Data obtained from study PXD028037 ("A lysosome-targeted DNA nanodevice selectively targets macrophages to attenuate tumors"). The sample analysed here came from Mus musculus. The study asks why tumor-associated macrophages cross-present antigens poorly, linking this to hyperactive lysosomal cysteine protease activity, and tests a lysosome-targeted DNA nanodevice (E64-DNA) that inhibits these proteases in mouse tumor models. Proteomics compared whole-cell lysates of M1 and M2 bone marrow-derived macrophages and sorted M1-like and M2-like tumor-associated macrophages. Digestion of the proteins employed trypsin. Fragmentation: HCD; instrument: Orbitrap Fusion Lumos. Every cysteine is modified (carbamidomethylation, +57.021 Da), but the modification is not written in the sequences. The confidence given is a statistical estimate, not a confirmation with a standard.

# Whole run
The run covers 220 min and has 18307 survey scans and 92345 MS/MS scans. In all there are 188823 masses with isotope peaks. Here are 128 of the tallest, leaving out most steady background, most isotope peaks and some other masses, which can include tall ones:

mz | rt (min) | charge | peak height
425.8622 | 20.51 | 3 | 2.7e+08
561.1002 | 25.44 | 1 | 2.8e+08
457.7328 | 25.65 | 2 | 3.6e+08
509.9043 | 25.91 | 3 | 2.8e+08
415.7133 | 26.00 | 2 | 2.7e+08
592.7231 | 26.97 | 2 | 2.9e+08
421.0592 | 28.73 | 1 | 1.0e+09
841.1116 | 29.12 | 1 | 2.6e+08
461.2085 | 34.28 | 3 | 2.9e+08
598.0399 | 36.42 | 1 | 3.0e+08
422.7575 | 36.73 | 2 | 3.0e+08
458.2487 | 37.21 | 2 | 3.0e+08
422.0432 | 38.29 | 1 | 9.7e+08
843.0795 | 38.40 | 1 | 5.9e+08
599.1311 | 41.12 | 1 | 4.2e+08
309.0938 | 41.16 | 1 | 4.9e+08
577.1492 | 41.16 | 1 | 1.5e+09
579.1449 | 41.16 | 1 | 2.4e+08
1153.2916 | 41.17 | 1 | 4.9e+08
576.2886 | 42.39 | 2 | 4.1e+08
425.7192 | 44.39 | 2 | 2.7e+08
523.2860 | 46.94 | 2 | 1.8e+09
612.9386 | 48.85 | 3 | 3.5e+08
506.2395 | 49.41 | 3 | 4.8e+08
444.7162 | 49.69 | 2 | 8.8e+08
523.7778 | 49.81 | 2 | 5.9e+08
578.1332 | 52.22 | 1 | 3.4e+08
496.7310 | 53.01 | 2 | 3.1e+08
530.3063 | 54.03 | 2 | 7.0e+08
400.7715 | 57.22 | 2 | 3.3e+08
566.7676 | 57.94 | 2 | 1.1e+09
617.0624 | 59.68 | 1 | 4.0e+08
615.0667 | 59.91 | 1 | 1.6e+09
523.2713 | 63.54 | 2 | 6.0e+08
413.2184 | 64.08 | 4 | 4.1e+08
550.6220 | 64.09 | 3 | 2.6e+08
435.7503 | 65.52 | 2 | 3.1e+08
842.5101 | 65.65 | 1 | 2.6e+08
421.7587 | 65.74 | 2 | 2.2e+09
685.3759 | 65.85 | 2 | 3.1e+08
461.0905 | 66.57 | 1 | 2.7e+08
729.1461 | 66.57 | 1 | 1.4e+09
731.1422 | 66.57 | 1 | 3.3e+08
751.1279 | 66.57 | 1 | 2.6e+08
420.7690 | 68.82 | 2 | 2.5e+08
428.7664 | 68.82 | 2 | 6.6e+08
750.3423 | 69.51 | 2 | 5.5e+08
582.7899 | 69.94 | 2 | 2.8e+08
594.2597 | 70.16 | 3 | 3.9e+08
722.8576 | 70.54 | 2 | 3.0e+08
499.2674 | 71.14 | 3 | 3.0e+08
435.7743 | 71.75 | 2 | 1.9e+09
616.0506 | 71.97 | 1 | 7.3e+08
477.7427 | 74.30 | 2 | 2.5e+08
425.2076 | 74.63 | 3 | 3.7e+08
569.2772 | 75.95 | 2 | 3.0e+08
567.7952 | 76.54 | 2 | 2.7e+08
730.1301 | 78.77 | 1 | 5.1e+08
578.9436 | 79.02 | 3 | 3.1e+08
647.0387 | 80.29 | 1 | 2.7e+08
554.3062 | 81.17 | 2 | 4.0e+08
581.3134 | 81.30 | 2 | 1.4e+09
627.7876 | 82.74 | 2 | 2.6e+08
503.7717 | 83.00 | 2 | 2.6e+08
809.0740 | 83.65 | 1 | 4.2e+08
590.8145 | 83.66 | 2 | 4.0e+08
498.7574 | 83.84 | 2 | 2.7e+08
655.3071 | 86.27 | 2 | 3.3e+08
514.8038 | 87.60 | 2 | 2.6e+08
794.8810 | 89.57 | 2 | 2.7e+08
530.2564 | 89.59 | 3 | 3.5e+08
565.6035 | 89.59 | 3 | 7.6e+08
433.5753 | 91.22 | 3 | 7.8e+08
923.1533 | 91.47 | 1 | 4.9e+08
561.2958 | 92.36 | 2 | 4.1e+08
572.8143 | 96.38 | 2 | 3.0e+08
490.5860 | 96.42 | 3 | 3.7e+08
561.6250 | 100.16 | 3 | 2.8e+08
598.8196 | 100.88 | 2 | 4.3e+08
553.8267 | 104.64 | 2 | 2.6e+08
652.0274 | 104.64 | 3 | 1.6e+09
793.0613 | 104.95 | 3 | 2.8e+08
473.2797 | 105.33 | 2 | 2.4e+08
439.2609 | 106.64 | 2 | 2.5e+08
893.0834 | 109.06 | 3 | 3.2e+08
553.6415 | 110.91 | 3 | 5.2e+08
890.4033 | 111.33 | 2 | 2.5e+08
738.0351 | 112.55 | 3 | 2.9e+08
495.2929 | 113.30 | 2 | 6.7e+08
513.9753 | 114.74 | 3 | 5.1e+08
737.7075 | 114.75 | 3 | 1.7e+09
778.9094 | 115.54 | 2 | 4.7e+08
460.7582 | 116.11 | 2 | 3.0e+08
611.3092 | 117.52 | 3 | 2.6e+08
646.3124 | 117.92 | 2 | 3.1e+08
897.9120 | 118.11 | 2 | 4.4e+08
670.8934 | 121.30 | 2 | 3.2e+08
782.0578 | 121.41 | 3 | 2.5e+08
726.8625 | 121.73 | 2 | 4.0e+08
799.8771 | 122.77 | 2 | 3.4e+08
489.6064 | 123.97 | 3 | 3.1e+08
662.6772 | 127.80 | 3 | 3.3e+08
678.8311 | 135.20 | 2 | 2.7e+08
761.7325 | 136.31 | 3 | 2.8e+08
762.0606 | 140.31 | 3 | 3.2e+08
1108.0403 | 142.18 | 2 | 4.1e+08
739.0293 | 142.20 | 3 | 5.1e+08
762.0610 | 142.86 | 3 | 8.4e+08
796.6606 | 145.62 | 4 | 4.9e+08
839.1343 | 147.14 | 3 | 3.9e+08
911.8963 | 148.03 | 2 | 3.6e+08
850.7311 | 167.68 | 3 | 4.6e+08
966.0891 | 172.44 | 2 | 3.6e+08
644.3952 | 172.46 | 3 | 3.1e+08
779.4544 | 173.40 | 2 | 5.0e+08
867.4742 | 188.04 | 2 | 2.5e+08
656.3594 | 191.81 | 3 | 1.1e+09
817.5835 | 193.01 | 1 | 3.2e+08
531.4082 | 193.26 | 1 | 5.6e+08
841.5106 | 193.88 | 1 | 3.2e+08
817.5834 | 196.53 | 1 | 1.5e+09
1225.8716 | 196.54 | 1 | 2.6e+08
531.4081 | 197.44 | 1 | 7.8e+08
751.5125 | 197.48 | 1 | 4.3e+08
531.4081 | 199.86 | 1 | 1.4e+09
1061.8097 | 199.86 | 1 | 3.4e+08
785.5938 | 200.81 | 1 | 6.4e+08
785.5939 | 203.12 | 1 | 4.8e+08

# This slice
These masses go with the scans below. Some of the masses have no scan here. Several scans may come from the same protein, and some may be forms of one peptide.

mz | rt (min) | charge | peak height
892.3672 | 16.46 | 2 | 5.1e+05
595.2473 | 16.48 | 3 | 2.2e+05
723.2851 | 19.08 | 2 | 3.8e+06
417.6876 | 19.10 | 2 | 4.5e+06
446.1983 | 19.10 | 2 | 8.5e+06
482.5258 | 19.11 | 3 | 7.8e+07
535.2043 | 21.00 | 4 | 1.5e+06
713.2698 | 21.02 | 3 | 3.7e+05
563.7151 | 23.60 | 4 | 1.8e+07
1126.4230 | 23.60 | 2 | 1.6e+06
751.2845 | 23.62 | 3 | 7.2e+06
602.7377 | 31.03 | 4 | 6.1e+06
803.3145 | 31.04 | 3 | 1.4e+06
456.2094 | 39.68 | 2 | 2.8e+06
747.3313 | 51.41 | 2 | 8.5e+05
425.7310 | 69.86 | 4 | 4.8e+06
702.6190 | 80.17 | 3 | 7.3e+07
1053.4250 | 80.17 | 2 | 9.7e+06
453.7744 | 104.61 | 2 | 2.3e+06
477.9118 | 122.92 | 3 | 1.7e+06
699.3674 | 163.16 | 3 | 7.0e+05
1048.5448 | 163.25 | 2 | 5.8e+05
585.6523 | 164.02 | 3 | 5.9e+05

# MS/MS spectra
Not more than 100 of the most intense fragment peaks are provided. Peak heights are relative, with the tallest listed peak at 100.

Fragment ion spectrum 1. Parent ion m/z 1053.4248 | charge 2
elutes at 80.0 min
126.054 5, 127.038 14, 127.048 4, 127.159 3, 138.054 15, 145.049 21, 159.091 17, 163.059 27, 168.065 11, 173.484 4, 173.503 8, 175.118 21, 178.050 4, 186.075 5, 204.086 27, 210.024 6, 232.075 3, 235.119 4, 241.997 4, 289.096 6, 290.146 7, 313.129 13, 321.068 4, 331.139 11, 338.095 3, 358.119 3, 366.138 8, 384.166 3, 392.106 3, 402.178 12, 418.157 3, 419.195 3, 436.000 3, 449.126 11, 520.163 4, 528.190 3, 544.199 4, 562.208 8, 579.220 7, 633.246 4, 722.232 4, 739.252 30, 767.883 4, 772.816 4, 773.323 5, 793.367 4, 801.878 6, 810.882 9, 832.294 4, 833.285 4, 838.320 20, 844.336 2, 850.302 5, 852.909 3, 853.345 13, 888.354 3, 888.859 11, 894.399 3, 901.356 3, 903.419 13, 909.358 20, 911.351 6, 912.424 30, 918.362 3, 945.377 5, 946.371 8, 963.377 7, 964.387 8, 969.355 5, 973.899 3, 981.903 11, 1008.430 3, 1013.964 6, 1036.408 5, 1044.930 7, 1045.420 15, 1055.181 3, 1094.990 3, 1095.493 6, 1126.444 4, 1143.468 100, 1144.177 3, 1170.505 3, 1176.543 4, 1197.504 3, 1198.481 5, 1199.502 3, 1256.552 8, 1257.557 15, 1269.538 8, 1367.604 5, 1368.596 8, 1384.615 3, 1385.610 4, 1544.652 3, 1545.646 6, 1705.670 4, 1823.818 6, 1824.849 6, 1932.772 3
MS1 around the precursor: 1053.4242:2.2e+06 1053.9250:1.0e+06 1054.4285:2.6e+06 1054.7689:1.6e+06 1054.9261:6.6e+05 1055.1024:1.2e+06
What each peak is:
b2-H2O: 127.048
immonium W: 159.091
y1: 175.118
internal AC: 232.075
internal PH: 235.119
internal CQ: 289.096
y2: 290.146
b3-H2O: 313.129
internal CC: 321.068
b3: 331.139
b4-H2O: 384.166
internal ACC: 392.106
b4: 402.178
internal WAC: 418.157
y3: 419.195
internal CCQ: 449.126
internal ACCQ: 520.163
b5-H2O: 544.199
b5: 562.208
y4: 579.220
b6: 722.232
y5: 739.252
y12++: 772.816
y12++ 13C: 773.323
b7-H2O: 832.294
b7-NH3: 833.285
y6: 838.320
b14++: 844.336
b7: 850.302
y14++: 888.354
y7: 909.358
b8-H2O: 945.377
b8-NH3: 946.371
b8: 963.377
b8 13C: 964.387
y9-NH3: 1126.444
y9: 1143.468
b10: 1197.504
y10: 1256.552
b12: 1367.604
y11: 1384.615
y11 13C: 1385.610
y12: 1544.652
Sequence: GSWACCQLPHAVCCEDR
Reliability: high
Next best: n/a
From: Progranulin (Grn, P28798)

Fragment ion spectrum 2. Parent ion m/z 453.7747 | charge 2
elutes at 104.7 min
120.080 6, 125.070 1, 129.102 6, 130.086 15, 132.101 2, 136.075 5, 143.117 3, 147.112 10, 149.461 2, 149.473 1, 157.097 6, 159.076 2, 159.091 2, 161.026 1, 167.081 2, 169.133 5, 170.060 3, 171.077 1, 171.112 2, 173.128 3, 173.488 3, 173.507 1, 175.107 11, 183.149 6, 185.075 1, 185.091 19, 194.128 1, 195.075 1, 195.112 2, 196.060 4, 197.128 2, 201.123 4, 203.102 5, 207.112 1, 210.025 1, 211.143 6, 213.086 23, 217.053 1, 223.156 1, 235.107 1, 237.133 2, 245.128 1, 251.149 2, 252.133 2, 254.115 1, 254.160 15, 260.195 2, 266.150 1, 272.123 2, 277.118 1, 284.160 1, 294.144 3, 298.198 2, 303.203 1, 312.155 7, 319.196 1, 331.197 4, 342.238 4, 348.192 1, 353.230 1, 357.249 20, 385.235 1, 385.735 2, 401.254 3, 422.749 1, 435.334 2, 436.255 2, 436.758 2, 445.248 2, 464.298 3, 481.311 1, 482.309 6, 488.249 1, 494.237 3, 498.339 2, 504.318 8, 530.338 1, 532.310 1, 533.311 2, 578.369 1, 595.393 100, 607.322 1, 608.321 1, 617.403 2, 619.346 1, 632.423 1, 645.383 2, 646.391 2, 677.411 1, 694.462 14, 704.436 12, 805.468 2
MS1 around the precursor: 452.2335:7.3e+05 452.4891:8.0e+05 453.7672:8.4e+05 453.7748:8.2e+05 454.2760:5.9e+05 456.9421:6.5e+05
What each peak is:
y1: 132.101
internal PV-CO: 169.133
internal PL-CO: 183.149
a2: 185.091
b2-H2O: 195.075
internal PV: 197.128
internal PL: 211.143
b2: 213.086
internal PR: 254.160
a3: 284.160
b3-H2O: 294.144
y5++: 298.198
b3: 312.155
y3: 342.238
internal VPR: 353.230
internal PRPL: 464.298
y4-NH3: 481.311
y4: 498.339
y5-NH3: 578.369
y5: 595.393
y6: 694.462
Sequence: DPVPRPLL
Reliability: high
Next best: n/a
From: Progranulin (Grn, P28798)

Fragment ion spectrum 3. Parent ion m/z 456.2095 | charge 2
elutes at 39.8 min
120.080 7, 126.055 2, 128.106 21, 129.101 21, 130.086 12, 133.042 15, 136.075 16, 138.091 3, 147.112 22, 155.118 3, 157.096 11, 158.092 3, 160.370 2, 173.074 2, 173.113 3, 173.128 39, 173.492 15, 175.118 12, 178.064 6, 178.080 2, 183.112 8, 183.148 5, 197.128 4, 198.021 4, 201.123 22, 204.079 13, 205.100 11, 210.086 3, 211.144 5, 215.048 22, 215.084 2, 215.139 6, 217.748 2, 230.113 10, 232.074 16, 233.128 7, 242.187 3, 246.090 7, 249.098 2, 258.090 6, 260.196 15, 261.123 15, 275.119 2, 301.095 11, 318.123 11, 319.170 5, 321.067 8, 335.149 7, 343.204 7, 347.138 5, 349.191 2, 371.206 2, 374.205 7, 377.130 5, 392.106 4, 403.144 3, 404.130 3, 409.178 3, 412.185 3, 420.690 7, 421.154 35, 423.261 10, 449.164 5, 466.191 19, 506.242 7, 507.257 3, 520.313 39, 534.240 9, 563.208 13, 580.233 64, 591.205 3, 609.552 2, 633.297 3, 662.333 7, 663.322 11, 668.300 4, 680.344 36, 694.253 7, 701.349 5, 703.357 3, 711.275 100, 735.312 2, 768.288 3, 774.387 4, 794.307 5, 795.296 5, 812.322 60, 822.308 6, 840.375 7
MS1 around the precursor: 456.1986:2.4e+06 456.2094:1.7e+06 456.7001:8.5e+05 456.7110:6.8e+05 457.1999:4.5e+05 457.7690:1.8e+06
What each peak is:
y1-H2O: 129.101
y1-NH3: 130.086
immonium C(cam): 133.042
immonium Y: 136.075
y1: 147.112
a2: 204.079
b2: 232.074
y2-H2O: 242.187
y2: 260.196
internal PYL: 374.205
b3: 392.106
y6++: 420.690
internal CPY: 421.154
y3: 423.261
y4: 520.313
internal CPYL: 534.240
y5-NH3: 663.322
y5: 680.344
y6: 840.375
Sequence: ACCPYLK
Reliability: high
Next best: n/a
From: Progranulin (Grn, P28798)

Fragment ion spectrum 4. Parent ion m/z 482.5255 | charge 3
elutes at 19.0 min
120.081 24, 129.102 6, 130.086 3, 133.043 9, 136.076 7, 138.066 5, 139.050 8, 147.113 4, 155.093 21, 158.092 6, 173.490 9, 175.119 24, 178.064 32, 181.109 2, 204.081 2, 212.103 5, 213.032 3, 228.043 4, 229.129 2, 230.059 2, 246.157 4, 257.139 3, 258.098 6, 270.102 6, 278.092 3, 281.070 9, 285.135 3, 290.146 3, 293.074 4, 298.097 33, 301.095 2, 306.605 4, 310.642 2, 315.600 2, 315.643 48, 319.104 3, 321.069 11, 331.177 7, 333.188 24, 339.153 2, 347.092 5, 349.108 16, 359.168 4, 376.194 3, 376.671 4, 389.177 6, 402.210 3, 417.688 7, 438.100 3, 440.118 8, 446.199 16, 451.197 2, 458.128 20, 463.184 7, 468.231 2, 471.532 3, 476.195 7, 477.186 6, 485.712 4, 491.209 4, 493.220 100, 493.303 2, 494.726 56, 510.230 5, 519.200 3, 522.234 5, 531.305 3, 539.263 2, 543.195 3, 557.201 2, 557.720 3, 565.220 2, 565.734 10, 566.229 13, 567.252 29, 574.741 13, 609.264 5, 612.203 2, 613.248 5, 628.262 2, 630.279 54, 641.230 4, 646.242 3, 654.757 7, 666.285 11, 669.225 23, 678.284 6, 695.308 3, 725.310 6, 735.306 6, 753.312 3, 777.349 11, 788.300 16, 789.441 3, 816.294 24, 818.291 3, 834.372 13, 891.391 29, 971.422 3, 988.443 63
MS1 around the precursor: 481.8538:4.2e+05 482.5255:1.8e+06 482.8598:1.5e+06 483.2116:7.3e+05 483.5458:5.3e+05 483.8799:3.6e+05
What each peak is:
immonium F: 120.081
immonium C(cam): 133.043
y1-NH3: 158.092
y1: 175.119
internal PGG: 212.103
y2-NH3: 229.129
y2: 246.157
internal FH-CO: 257.139
a2: 270.102
b4++: 278.092
internal FH: 285.135
internal CC-CO: 293.074
b2: 298.097
b5++: 306.605
y5++: 315.643
internal CC: 321.069
y3: 333.188
y6++: 389.177
y7++: 417.688
b3-H2O: 440.118
y8++: 446.199
b3: 458.128
y4-NH3: 476.195
y4: 493.220
y9++: 494.726
b9++: 557.201
y10-H2O++: 565.734
y10-NH3++: 566.229
y10++: 574.741
b5: 612.203
y5-NH3: 613.248
y5: 630.279
a6: 641.230
y11-NH3++: 646.242
y11++: 654.757
b6: 669.225
y6: 777.349
a7: 788.300
b7: 816.294
y7: 834.372
y8: 891.391
y9-NH3: 971.422
y9: 988.443
Sequence: HCCPGGFHCSAR
Reliability: high
Next best: n/a
From: Progranulin (Grn, P28798)
Likely also present: SRDYSGSQGGYDR/3 at m/z 483.21, with y2 290.146, b3 359.168, y4 510.230, b4 522.234, y5 567.252, b5 609.264, b6 666.285, y6 695.308

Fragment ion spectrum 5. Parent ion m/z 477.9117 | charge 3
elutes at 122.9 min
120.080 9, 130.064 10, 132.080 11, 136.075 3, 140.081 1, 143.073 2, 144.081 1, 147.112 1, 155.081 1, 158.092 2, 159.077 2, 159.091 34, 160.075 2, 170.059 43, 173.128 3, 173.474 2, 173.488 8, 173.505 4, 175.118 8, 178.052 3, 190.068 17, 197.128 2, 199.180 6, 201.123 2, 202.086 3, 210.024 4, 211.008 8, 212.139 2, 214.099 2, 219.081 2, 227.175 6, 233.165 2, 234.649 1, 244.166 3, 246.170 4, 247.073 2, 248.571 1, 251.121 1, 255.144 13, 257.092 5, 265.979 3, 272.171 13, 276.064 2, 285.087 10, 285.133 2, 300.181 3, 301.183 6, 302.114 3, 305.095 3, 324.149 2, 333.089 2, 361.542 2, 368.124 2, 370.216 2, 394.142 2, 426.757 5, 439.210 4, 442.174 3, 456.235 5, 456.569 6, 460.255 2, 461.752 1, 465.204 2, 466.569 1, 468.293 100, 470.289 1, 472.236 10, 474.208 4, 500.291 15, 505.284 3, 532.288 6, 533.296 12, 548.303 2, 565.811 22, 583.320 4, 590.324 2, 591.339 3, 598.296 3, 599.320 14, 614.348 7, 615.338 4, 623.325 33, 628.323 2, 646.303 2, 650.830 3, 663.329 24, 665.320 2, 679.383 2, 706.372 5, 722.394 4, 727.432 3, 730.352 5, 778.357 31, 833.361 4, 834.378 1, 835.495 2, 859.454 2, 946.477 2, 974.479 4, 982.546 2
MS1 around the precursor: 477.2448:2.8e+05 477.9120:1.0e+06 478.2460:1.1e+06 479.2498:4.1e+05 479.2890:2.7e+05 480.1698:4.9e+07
What each peak is:
immonium F: 120.080
y1-NH3: 158.092
immonium W: 159.091
y1: 175.118
internal PV: 197.128
internal DM-CO: 219.081
y4++: 234.649
internal DM: 247.073
y2-NH3: 255.144
y2: 272.171
b2: 302.114
y6++: 370.216
internal DMF: 394.142
y7++: 426.757
y4: 468.293
prec-NH3+++: 472.236
b7-NH3++: 474.208
y8++: 500.291
internal FLRD: 532.288
internal MFLR: 548.303
y9++: 565.811
y5: 583.320
y10++: 623.325
y6-NH3: 722.394
y8-NH3: 982.546
Sequence: WDMFLRDPVPR
Reliability: high
Next best: n/a
From: Progranulin (Grn, P28798)

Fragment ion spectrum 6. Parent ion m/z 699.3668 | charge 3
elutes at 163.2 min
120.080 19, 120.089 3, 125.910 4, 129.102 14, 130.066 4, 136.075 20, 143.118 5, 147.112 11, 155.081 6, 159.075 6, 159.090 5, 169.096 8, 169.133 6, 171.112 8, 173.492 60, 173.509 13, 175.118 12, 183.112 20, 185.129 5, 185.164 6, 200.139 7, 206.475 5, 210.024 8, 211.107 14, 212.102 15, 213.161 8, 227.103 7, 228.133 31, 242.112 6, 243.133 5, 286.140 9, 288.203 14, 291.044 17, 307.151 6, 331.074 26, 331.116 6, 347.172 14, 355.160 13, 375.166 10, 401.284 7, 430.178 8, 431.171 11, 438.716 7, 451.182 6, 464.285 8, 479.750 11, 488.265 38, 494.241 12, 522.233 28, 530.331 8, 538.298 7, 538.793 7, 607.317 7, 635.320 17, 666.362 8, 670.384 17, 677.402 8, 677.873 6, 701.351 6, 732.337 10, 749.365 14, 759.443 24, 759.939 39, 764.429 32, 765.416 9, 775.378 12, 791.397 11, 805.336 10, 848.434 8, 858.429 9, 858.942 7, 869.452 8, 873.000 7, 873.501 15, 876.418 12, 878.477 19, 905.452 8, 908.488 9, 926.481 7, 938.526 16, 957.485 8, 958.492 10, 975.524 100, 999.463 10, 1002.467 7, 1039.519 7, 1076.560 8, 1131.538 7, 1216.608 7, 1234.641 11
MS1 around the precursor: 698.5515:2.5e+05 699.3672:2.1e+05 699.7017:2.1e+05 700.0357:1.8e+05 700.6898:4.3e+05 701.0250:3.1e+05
What each peak is:
immonium F: 120.080
immonium Y: 136.075
y1: 175.118
a2: 200.139
b2-NH3: 211.107
internal PGG: 212.102
b2: 228.133
y2: 288.203
internal PGGY: 375.166
y3: 401.284
y8-NH3++: 479.750
y8++: 488.265
internal PGGYF: 522.233
y4: 530.331
y9++: 538.793
internal PGGYFI: 635.320
y5: 677.402
b7-NH3: 732.337
b7: 749.365
y6: 764.429
y7: 878.477
y17-NH3++: 926.481
y8-NH3: 958.492
y8: 975.524
y9: 1076.560
y11-H2O: 1216.608
y11: 1234.641
Sequence: LNPGGYFIGTTPNSFELIR
Reliability: high
Next best: n/a
From: mRNA cap guanine-N(7) methyltransferase (Rnmt, Q9D0L8)

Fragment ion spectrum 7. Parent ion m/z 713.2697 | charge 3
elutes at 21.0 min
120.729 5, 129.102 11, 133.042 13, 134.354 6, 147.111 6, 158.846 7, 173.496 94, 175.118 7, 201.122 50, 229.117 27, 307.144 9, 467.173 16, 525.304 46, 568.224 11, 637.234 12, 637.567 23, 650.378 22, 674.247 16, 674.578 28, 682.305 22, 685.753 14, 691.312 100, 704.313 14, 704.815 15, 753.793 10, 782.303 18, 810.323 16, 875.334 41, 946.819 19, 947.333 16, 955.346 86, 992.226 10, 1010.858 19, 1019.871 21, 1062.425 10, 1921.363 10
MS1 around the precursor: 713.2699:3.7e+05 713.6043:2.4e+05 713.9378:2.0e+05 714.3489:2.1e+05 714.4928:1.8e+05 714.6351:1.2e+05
What each peak is:
y1-H2O: 129.102
immonium C(cam): 133.042
y1: 147.111
a2: 201.122
b2: 229.117
y2: 307.144
y3: 467.173
y4: 568.224
y15+++: 637.234
y15+++ 13C: 637.567
y11++: 753.793
y12++: 782.303
y6: 810.323
y14++: 875.334
y15-NH3++: 946.819
y15++: 955.346
y16-H2O++: 1010.858
y16++: 1019.871
y8: 1062.425
Sequence: VECGEGHFCHDNQTCCK
Reliability: high
Next best: n/a
From: Progranulin (Grn, P28798)

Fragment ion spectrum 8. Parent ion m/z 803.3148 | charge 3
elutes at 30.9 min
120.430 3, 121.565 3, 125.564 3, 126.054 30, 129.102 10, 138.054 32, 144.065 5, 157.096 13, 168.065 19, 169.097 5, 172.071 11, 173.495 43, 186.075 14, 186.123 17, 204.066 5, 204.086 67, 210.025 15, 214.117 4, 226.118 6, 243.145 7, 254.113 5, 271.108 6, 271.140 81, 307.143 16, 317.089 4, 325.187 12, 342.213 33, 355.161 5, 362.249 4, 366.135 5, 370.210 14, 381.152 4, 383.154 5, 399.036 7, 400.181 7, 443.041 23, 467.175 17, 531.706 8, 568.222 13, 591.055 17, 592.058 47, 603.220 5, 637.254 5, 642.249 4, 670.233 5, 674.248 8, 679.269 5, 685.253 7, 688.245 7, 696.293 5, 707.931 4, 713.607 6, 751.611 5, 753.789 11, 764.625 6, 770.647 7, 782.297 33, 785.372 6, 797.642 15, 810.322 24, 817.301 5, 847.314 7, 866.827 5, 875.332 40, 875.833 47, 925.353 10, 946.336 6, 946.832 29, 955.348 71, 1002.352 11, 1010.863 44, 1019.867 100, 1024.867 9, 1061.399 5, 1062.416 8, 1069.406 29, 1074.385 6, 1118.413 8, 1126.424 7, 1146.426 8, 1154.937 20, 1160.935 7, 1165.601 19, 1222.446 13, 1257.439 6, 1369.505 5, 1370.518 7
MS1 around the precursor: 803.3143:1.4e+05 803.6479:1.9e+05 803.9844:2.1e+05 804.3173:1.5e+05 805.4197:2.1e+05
Relative to scan 7, the neutral mass is about 270.14 Da heavier. Recurring here: scan 7's y4, y6, y8, y11++, y12++, y14++, y15++ and y16++.
What each peak is:
a2: 129.102
b2: 157.096
internal GN: 172.071
internal NV-CO: 186.123
internal NV: 214.117
a3: 243.145
b3-NH3: 254.113
b3: 271.140
y2: 307.143
a4: 342.213
b4: 370.210
internal GEGH: 381.152
internal GNVE: 400.181
y3: 467.175
y8++: 531.706
y4: 568.222
y9-NH3++: 603.220
b6-NH3: 642.249
y10++: 685.253
y5: 696.293
y11++: 753.789
y12++: 782.297
prec-NH3+++: 797.642
y6: 810.322
y14-NH3++: 866.827
y14++: 875.332
y14++ 13C: 875.833
y7: 925.353
y15-H2O++: 946.336
y15-NH3++: 946.832
y15++: 955.348
y16-H2O++: 1010.863
y16++: 1019.867
y8: 1062.416
y17++: 1069.406
y18++: 1126.424
y19-NH3++: 1146.426
y19++: 1154.937
y9: 1222.446
y10: 1369.505
y10 13C: 1370.518
Sequence: VGNVECGEGHFCHDNQTCCK
Reliability: high
Next best: n/a
From: Progranulin (Grn, P28798)

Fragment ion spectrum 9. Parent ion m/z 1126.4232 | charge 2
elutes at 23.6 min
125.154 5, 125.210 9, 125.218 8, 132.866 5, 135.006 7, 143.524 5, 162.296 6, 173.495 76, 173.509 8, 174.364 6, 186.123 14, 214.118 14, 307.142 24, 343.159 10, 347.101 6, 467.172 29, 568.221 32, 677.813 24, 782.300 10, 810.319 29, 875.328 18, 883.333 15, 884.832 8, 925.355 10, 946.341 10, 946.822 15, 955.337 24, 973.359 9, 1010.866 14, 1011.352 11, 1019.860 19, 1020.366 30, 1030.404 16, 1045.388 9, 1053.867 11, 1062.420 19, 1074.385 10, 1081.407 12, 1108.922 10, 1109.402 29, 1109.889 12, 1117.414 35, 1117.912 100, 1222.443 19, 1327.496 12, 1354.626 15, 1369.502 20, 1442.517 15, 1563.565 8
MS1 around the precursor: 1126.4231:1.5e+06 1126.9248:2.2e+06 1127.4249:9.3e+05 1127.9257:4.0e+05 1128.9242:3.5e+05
Against scan 7, the neutral mass is about 114.04 Da heavier. The peaks in common include scan 7's y3, y4, y6, y8, y12++, y14++, y15++ and y16++. Moved by the same mass: scan 7's b2 to 343.159 (b3 here).
What each peak is:
a2: 186.123
b2: 214.118
y2: 307.142
b3: 343.159
internal ECG: 347.101
y3: 467.172
y4: 568.221
y12++: 782.300
y6: 810.319
y14++: 875.328
b8: 883.333
b15-NH3++: 884.832
y7: 925.355
y15-H2O++: 946.341
y15-NH3++: 946.822
y15++: 955.337
b16++: 973.359
y16-H2O++: 1010.866
y16-NH3++: 1011.352
y16++: 1019.860
y16++ 13C: 1020.366
b9: 1030.404
y8-NH3: 1045.388
y8: 1062.420
prec-H2O++: 1117.414
prec-NH3++: 1117.912
y9: 1222.443
b11: 1327.496
y10: 1369.502
b12: 1442.517
y12: 1563.565
Sequence: NVECGEGHFCHDNQTCCK
Reliability: high
Next best: n/a
From: Progranulin (Grn, P28798)

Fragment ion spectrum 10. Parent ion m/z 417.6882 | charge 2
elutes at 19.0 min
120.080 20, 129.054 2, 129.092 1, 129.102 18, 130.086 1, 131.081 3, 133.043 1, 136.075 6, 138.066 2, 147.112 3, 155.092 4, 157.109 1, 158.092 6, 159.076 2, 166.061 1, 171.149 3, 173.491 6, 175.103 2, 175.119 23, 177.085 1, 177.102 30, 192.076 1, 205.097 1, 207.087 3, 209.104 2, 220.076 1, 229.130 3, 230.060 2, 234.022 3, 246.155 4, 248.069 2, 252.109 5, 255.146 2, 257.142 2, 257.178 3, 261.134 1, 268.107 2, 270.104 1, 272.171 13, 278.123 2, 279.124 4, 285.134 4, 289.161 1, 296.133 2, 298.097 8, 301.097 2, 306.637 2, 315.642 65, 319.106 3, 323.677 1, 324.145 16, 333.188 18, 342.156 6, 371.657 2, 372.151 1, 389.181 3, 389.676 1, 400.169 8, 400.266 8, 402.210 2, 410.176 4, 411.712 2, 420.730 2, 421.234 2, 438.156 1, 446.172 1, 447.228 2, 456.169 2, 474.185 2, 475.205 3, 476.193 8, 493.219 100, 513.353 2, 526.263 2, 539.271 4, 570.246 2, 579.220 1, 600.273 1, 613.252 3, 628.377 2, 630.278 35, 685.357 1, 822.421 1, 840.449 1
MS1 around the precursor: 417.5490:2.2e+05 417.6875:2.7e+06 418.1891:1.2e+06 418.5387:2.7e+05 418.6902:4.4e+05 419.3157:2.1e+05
Relative to scan 4, the neutral mass is about 611.19 Da lighter. The two peak together, so the shorter may have broken off the longer in the ion source. Recurring here: that scan's y1, y2, y3, y4, y5, y5++ and y6++. Shifted by that mass: that scan's b7 to 205.097 (b2 here).
What each peak is:
immonium F: 120.080
internal SA-CO: 131.081
immonium C(cam): 133.043
y1-H2O: 157.109
y1-NH3: 158.092
internal SA: 159.076
y1: 175.119
a2: 177.102
b2: 205.097
internal CS-CO: 220.076
y2-NH3: 229.130
internal CS-H2O: 230.060
y2: 246.155
internal CS: 248.069
internal FH-CO: 257.142
internal HC-CO: 270.104
internal FH: 285.134
internal HC: 298.097
internal CSA-H2O: 301.097
y5-H2O++: 306.637
y5++: 315.642
internal CSA: 319.106
b3-H2O: 324.145
y3: 333.188
b3: 342.156
y6++: 389.181
internal HCSA: 456.169
y4-H2O: 475.205
y4-NH3: 476.193
y4: 493.219
y5-NH3: 613.252
y5: 630.278
Sequence: GFHCSAR
Reliability: high
Next best: n/a
From: Progranulin (Grn, P28798)

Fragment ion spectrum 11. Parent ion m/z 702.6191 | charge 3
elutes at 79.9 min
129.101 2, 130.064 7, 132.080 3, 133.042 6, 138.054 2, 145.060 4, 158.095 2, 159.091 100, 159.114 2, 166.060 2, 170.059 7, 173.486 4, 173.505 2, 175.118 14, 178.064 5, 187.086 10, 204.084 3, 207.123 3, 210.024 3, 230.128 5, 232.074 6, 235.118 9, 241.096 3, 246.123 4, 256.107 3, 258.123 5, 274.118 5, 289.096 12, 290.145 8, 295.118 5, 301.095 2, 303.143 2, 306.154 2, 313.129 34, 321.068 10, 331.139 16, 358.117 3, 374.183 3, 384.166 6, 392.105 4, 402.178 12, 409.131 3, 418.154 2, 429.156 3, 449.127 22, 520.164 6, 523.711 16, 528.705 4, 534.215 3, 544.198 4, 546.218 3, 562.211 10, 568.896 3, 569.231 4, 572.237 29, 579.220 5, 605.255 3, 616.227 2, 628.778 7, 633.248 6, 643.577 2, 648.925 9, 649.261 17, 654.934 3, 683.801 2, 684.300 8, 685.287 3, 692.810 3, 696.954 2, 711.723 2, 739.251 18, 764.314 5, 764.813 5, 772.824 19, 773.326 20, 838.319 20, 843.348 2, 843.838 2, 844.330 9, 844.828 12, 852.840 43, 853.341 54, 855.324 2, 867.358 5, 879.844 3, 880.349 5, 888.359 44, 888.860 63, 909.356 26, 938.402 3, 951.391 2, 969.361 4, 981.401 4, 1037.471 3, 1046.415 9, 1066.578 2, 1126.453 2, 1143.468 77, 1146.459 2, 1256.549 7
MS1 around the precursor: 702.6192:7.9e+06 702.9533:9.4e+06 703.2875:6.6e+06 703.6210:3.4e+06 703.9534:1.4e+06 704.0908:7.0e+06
The same neutral mass as scan 1, in a different charge state and at about the same time. Shared peaks include that scan's y4, y5, y6, y7, y9, y10, y12++ and y14++.
What each peak is:
immonium C(cam): 133.042
b2: 145.060
y1-NH3: 158.095
immonium W: 159.091
y1: 175.118
internal PH-CO: 207.123
internal WA-CO: 230.128
internal AC: 232.074
internal PH: 235.118
internal SW-CO: 246.123
internal SW-H2O: 256.107
internal WA: 258.123
internal SW: 274.118
internal CQ: 289.096
y2: 290.145
a3: 303.143
internal PHA: 306.154
b3-H2O: 313.129
internal CC: 321.068
b3: 331.139
a4: 374.183
b4-H2O: 384.166
internal ACC: 392.105
b4: 402.178
internal WAC: 418.154
internal CCQ: 449.127
internal ACCQ: 520.164
y8++: 523.711
a5: 534.215
b5-H2O: 544.198
b5: 562.211
y9++: 572.237
y4: 579.220
y10++: 628.778
y11-H2O++: 683.801
b12++: 684.300
y11++: 692.810
y5: 739.251
b13++: 764.314
b13++ 13C: 764.813
y12++: 772.824
y12++ 13C: 773.326
y6: 838.319
y13-H2O++: 843.838
b14++: 844.330
b14++ 13C: 844.828
y13++: 852.840
y13++ 13C: 853.341
y14-NH3++: 879.844
y14-NH3++ 13C: 880.349
y14++: 888.359
y14++ 13C: 888.860
y7: 909.356
y15++: 981.401
y8: 1046.415
y9-NH3: 1126.453
y9: 1143.468
y10: 1256.549
Sequence: GSWACCQLPHAVCCEDR
Reliability: high
Next best: n/a
From: Progranulin (Grn, P28798)

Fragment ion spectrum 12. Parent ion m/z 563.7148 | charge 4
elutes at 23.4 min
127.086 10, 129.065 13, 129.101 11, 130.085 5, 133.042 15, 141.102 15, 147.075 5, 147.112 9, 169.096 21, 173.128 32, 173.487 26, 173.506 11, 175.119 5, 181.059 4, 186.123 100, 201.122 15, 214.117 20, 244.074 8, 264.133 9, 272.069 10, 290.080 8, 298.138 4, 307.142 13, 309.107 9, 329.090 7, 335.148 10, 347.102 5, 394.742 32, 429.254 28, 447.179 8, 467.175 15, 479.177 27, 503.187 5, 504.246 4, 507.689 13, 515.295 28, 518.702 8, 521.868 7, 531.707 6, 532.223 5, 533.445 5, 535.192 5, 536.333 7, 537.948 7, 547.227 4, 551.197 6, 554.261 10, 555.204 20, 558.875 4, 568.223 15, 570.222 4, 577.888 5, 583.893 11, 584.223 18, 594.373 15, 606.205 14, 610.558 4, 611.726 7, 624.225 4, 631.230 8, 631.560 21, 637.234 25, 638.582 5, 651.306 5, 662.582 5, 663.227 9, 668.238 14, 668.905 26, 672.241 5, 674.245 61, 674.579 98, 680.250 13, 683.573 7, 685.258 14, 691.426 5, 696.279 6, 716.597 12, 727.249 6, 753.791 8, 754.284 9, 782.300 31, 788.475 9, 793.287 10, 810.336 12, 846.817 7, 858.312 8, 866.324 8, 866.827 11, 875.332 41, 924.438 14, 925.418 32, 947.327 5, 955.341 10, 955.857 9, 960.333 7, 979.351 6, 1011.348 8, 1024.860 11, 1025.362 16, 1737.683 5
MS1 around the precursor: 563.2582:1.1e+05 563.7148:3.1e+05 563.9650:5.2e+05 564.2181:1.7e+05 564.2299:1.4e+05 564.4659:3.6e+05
The same neutral mass as scan 9, in a different charge state and at about the same time. Shared peaks include that scan's b2, y2, y3, y4, y6, y12++, y14++ and y15++.
What each peak is:
y1-H2O: 129.101
y1-NH3: 130.085
immonium C(cam): 133.042
y1: 147.112
a2: 186.123
b2: 214.117
y2: 307.142
internal ECG-H2O: 329.090
internal ECG: 347.102
y3: 467.175
b4: 503.187
y12+++: 521.868
y8++: 531.707
y4-NH3: 551.197
y4: 568.223
y14+++: 583.893
y14+++ 13C: 584.223
y9++: 611.726
y15+++: 637.234
b6-NH3: 672.241
y16+++: 680.250
y10++: 685.258
y5: 696.279
y11++: 753.791
y12++: 782.300
y6-NH3: 793.287
y6: 810.336
y13++: 846.817
b8-NH3: 866.324
y14-NH3++: 866.827
y14++: 875.332
y15++: 955.341
y16-NH3++: 1011.348
Sequence: NVECGEGHFCHDNQTCCK
Reliability: high
Next best: n/a
From: Progranulin (Grn, P28798)

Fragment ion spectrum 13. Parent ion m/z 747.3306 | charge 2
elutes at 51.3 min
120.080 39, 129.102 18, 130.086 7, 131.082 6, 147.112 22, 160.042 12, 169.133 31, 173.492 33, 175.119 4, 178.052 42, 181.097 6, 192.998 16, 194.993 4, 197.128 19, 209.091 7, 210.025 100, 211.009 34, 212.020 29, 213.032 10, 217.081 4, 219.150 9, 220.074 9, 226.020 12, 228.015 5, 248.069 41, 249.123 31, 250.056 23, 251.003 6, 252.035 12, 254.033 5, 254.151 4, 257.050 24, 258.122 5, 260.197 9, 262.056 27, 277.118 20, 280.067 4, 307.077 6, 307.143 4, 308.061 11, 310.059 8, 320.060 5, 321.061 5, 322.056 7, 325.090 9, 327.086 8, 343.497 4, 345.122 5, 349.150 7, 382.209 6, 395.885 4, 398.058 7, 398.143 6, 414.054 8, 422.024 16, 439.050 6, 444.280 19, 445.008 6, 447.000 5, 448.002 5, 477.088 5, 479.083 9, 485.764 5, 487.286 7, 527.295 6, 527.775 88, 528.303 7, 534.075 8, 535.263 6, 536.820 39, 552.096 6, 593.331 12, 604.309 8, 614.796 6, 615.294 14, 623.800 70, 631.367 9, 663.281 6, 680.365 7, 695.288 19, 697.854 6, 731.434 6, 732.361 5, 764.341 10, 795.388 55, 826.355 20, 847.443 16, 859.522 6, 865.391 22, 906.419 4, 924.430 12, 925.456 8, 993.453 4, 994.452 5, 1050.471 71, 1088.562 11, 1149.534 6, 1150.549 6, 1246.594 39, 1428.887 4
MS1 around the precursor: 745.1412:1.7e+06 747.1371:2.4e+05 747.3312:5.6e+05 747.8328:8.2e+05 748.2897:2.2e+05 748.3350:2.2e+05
What each peak is:
y1-H2O: 129.102
y1-NH3: 130.086
y1: 147.112
a2: 220.074
b2: 248.069
internal PVG: 254.151
y2: 260.197
b3: 345.122
internal PVGQ: 382.209
y4: 444.280
y5: 604.309
y11-H2O++: 614.796
y11-NH3++: 615.294
y11++: 623.800
y12-NH3++: 695.288
y6: 764.341
y7: 865.391
y8: 993.453
y8 13C: 994.452
y9: 1050.471
y10: 1149.534
y11: 1246.594
Sequence: SCPVGQTCCPSLK
Reliability: high
Next best: n/a
From: Progranulin (Grn, P28798)

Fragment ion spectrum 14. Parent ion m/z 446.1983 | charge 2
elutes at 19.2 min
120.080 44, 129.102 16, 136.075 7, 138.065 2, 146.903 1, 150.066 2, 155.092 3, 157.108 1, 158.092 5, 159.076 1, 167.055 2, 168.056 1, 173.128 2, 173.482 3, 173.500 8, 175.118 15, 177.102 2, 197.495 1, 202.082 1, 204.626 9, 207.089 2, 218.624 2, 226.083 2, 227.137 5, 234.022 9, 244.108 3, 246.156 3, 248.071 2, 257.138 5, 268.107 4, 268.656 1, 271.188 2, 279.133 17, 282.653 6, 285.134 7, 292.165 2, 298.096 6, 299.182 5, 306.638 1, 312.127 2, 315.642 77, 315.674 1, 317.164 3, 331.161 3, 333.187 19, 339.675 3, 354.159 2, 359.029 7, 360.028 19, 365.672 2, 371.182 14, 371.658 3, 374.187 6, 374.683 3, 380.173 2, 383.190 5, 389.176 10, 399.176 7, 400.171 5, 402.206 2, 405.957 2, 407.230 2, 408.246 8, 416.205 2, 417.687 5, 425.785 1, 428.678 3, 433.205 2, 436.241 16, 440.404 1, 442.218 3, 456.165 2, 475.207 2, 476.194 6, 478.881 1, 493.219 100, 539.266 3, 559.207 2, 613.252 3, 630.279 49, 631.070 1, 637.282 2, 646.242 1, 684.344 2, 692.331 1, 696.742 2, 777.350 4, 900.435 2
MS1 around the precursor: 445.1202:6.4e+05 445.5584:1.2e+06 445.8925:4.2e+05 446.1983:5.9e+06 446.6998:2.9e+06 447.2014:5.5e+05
Against scan 10, this peptide measures about 57.02 Da heavier. The two peak together, so the shorter may have broken off the longer in the ion source. The peaks in common include scan 10's y1, y2, y3, y4, y5, y5++ and y6++. Shifted by that mass: that scan's b3 to 399.176 (b4 here).
What each peak is:
immonium F: 120.080
y1-H2O: 157.108
y1-NH3: 158.092
internal SA: 159.076
y1: 175.118
b3-H2O: 244.108
y2: 246.156
internal CS: 248.071
internal FH-CO: 257.138
internal FH: 285.134
internal HC: 298.096
y5-H2O++: 306.638
y5++: 315.642
y3: 333.187
a4: 371.182
y6-H2O++: 380.173
y6++: 389.176
b4: 399.176
y7++: 417.687
internal HCSA: 456.165
y4-H2O: 475.207
y4-NH3: 476.194
y4: 493.219
b5: 559.207
y5-NH3: 613.252
y5: 630.279
b6: 646.242
y6: 777.350
Sequence: GGFHCSAR
Reliability: high
Next best: n/a
From: Progranulin (Grn, P28798)

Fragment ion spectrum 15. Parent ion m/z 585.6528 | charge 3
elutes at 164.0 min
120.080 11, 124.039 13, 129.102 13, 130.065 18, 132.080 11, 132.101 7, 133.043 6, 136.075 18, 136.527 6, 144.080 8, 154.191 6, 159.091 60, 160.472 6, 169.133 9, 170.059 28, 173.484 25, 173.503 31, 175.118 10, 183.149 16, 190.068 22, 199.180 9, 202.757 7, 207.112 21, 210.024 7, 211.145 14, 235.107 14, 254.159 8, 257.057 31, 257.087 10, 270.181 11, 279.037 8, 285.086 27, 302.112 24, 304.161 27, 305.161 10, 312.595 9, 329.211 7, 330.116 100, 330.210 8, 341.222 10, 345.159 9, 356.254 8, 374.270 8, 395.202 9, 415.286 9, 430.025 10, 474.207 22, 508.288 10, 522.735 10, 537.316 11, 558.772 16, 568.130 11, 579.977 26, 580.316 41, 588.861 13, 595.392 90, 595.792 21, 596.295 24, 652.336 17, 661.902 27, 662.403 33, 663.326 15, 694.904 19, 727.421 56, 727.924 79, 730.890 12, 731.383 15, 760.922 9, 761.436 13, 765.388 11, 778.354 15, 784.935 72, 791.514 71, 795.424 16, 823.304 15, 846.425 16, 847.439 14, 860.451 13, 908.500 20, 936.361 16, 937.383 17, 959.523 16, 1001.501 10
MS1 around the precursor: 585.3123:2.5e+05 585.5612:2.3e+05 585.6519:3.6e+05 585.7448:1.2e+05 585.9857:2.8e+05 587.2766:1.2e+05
Against scan 5, the neutral mass is about 323.22 Da heavier. Shared peaks include that scan's b2. Moved by the same mass, divided by the ion's charge: scan 5's y2 to 595.392 (y5 here), y4 to 791.514 (y7 here), y8++ to 661.902 (y11++ here), y9++ to 727.421 (y12++ here), y10++ to 784.935 (y13++ here).
What each peak is:
immonium F: 120.080
y1: 132.101
immonium W: 159.091
b2: 302.112
b7-NH3++: 474.207
b8-NH3++: 522.735
prec-NH3+++: 579.977
prec-NH3+++ 13C: 580.316
y5: 595.392
y11++: 661.902
y11++ 13C: 662.403
y12++: 727.421
y12++ 13C: 727.924
y13++: 784.935
y7: 791.514
Sequence: WDMFLRDPVPRPLL
Reliability: fairly high
Next best: n/a
From: Progranulin (Grn, P28798)

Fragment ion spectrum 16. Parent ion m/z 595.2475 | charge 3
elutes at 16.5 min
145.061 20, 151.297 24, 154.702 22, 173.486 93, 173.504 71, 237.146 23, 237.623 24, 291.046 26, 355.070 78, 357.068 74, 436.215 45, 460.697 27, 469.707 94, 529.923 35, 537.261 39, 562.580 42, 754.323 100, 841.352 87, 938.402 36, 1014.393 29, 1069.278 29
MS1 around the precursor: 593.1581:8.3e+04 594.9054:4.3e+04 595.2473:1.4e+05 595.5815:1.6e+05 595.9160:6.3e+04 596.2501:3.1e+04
What each peak is:
b2: 145.061
y4: 436.215
y9-H2O++: 460.697
y9++: 469.707
y5: 537.261
y7: 754.323
y8: 841.352
y9: 938.402
Sequence: SGGGGGSSGAGGGPSCGTSSSR
Reliability: fairly high
Next best: n/a
From: Signal peptidase complex subunit 2 (Spcs2, Q9CYN2)

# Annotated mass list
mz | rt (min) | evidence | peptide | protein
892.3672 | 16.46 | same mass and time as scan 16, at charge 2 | SGGGGGSSGAGGGPSCGTSSSR | Spcs2
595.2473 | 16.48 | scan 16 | SGGGGGSSGAGGGPSCGTSSSR | Spcs2
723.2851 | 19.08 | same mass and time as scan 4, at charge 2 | HCCPGGFHCSAR | Grn
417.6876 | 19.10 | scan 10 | GFHCSAR | Grn
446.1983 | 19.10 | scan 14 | GGFHCSAR | Grn
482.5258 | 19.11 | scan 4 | HCCPGGFHCSAR | Grn
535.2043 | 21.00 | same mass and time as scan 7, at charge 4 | VECGEGHFCHDNQTCCK | Grn
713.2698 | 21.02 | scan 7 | VECGEGHFCHDNQTCCK | Grn
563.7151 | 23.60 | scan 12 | NVECGEGHFCHDNQTCCK | Grn
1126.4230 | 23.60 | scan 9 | NVECGEGHFCHDNQTCCK | Grn
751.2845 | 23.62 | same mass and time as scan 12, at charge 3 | NVECGEGHFCHDNQTCCK | Grn
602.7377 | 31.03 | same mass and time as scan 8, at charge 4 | VGNVECGEGHFCHDNQTCCK | Grn
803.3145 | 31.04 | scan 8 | VGNVECGEGHFCHDNQTCCK | Grn
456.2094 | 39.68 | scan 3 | ACCPYLK | Grn
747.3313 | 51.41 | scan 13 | SCPVGQTCCPSLK | Grn
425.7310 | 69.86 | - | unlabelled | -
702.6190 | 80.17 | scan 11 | GSWACCQLPHAVCCEDR | Grn
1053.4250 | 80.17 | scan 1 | GSWACCQLPHAVCCEDR | Grn
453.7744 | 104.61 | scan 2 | DPVPRPLL | Grn
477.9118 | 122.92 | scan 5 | WDMFLRDPVPR | Grn
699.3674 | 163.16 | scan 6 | LNPGGYFIGTTPNSFELIR | Rnmt
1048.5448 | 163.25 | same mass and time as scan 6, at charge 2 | LNPGGYFIGTTPNSFELIR | Rnmt
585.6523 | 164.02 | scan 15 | WDMFLRDPVPRPLL | Grn

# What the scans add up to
- Scans 1, 2, 3, 4, 5, 7, 8, 9, 10, 11, 12, 13, 14 and 15: 12 peptides of Progranulin (Grn, P28798). These scans cover residues 447-476, 512-531, 538-544, 553-564 and 576-589 of its 589 residues.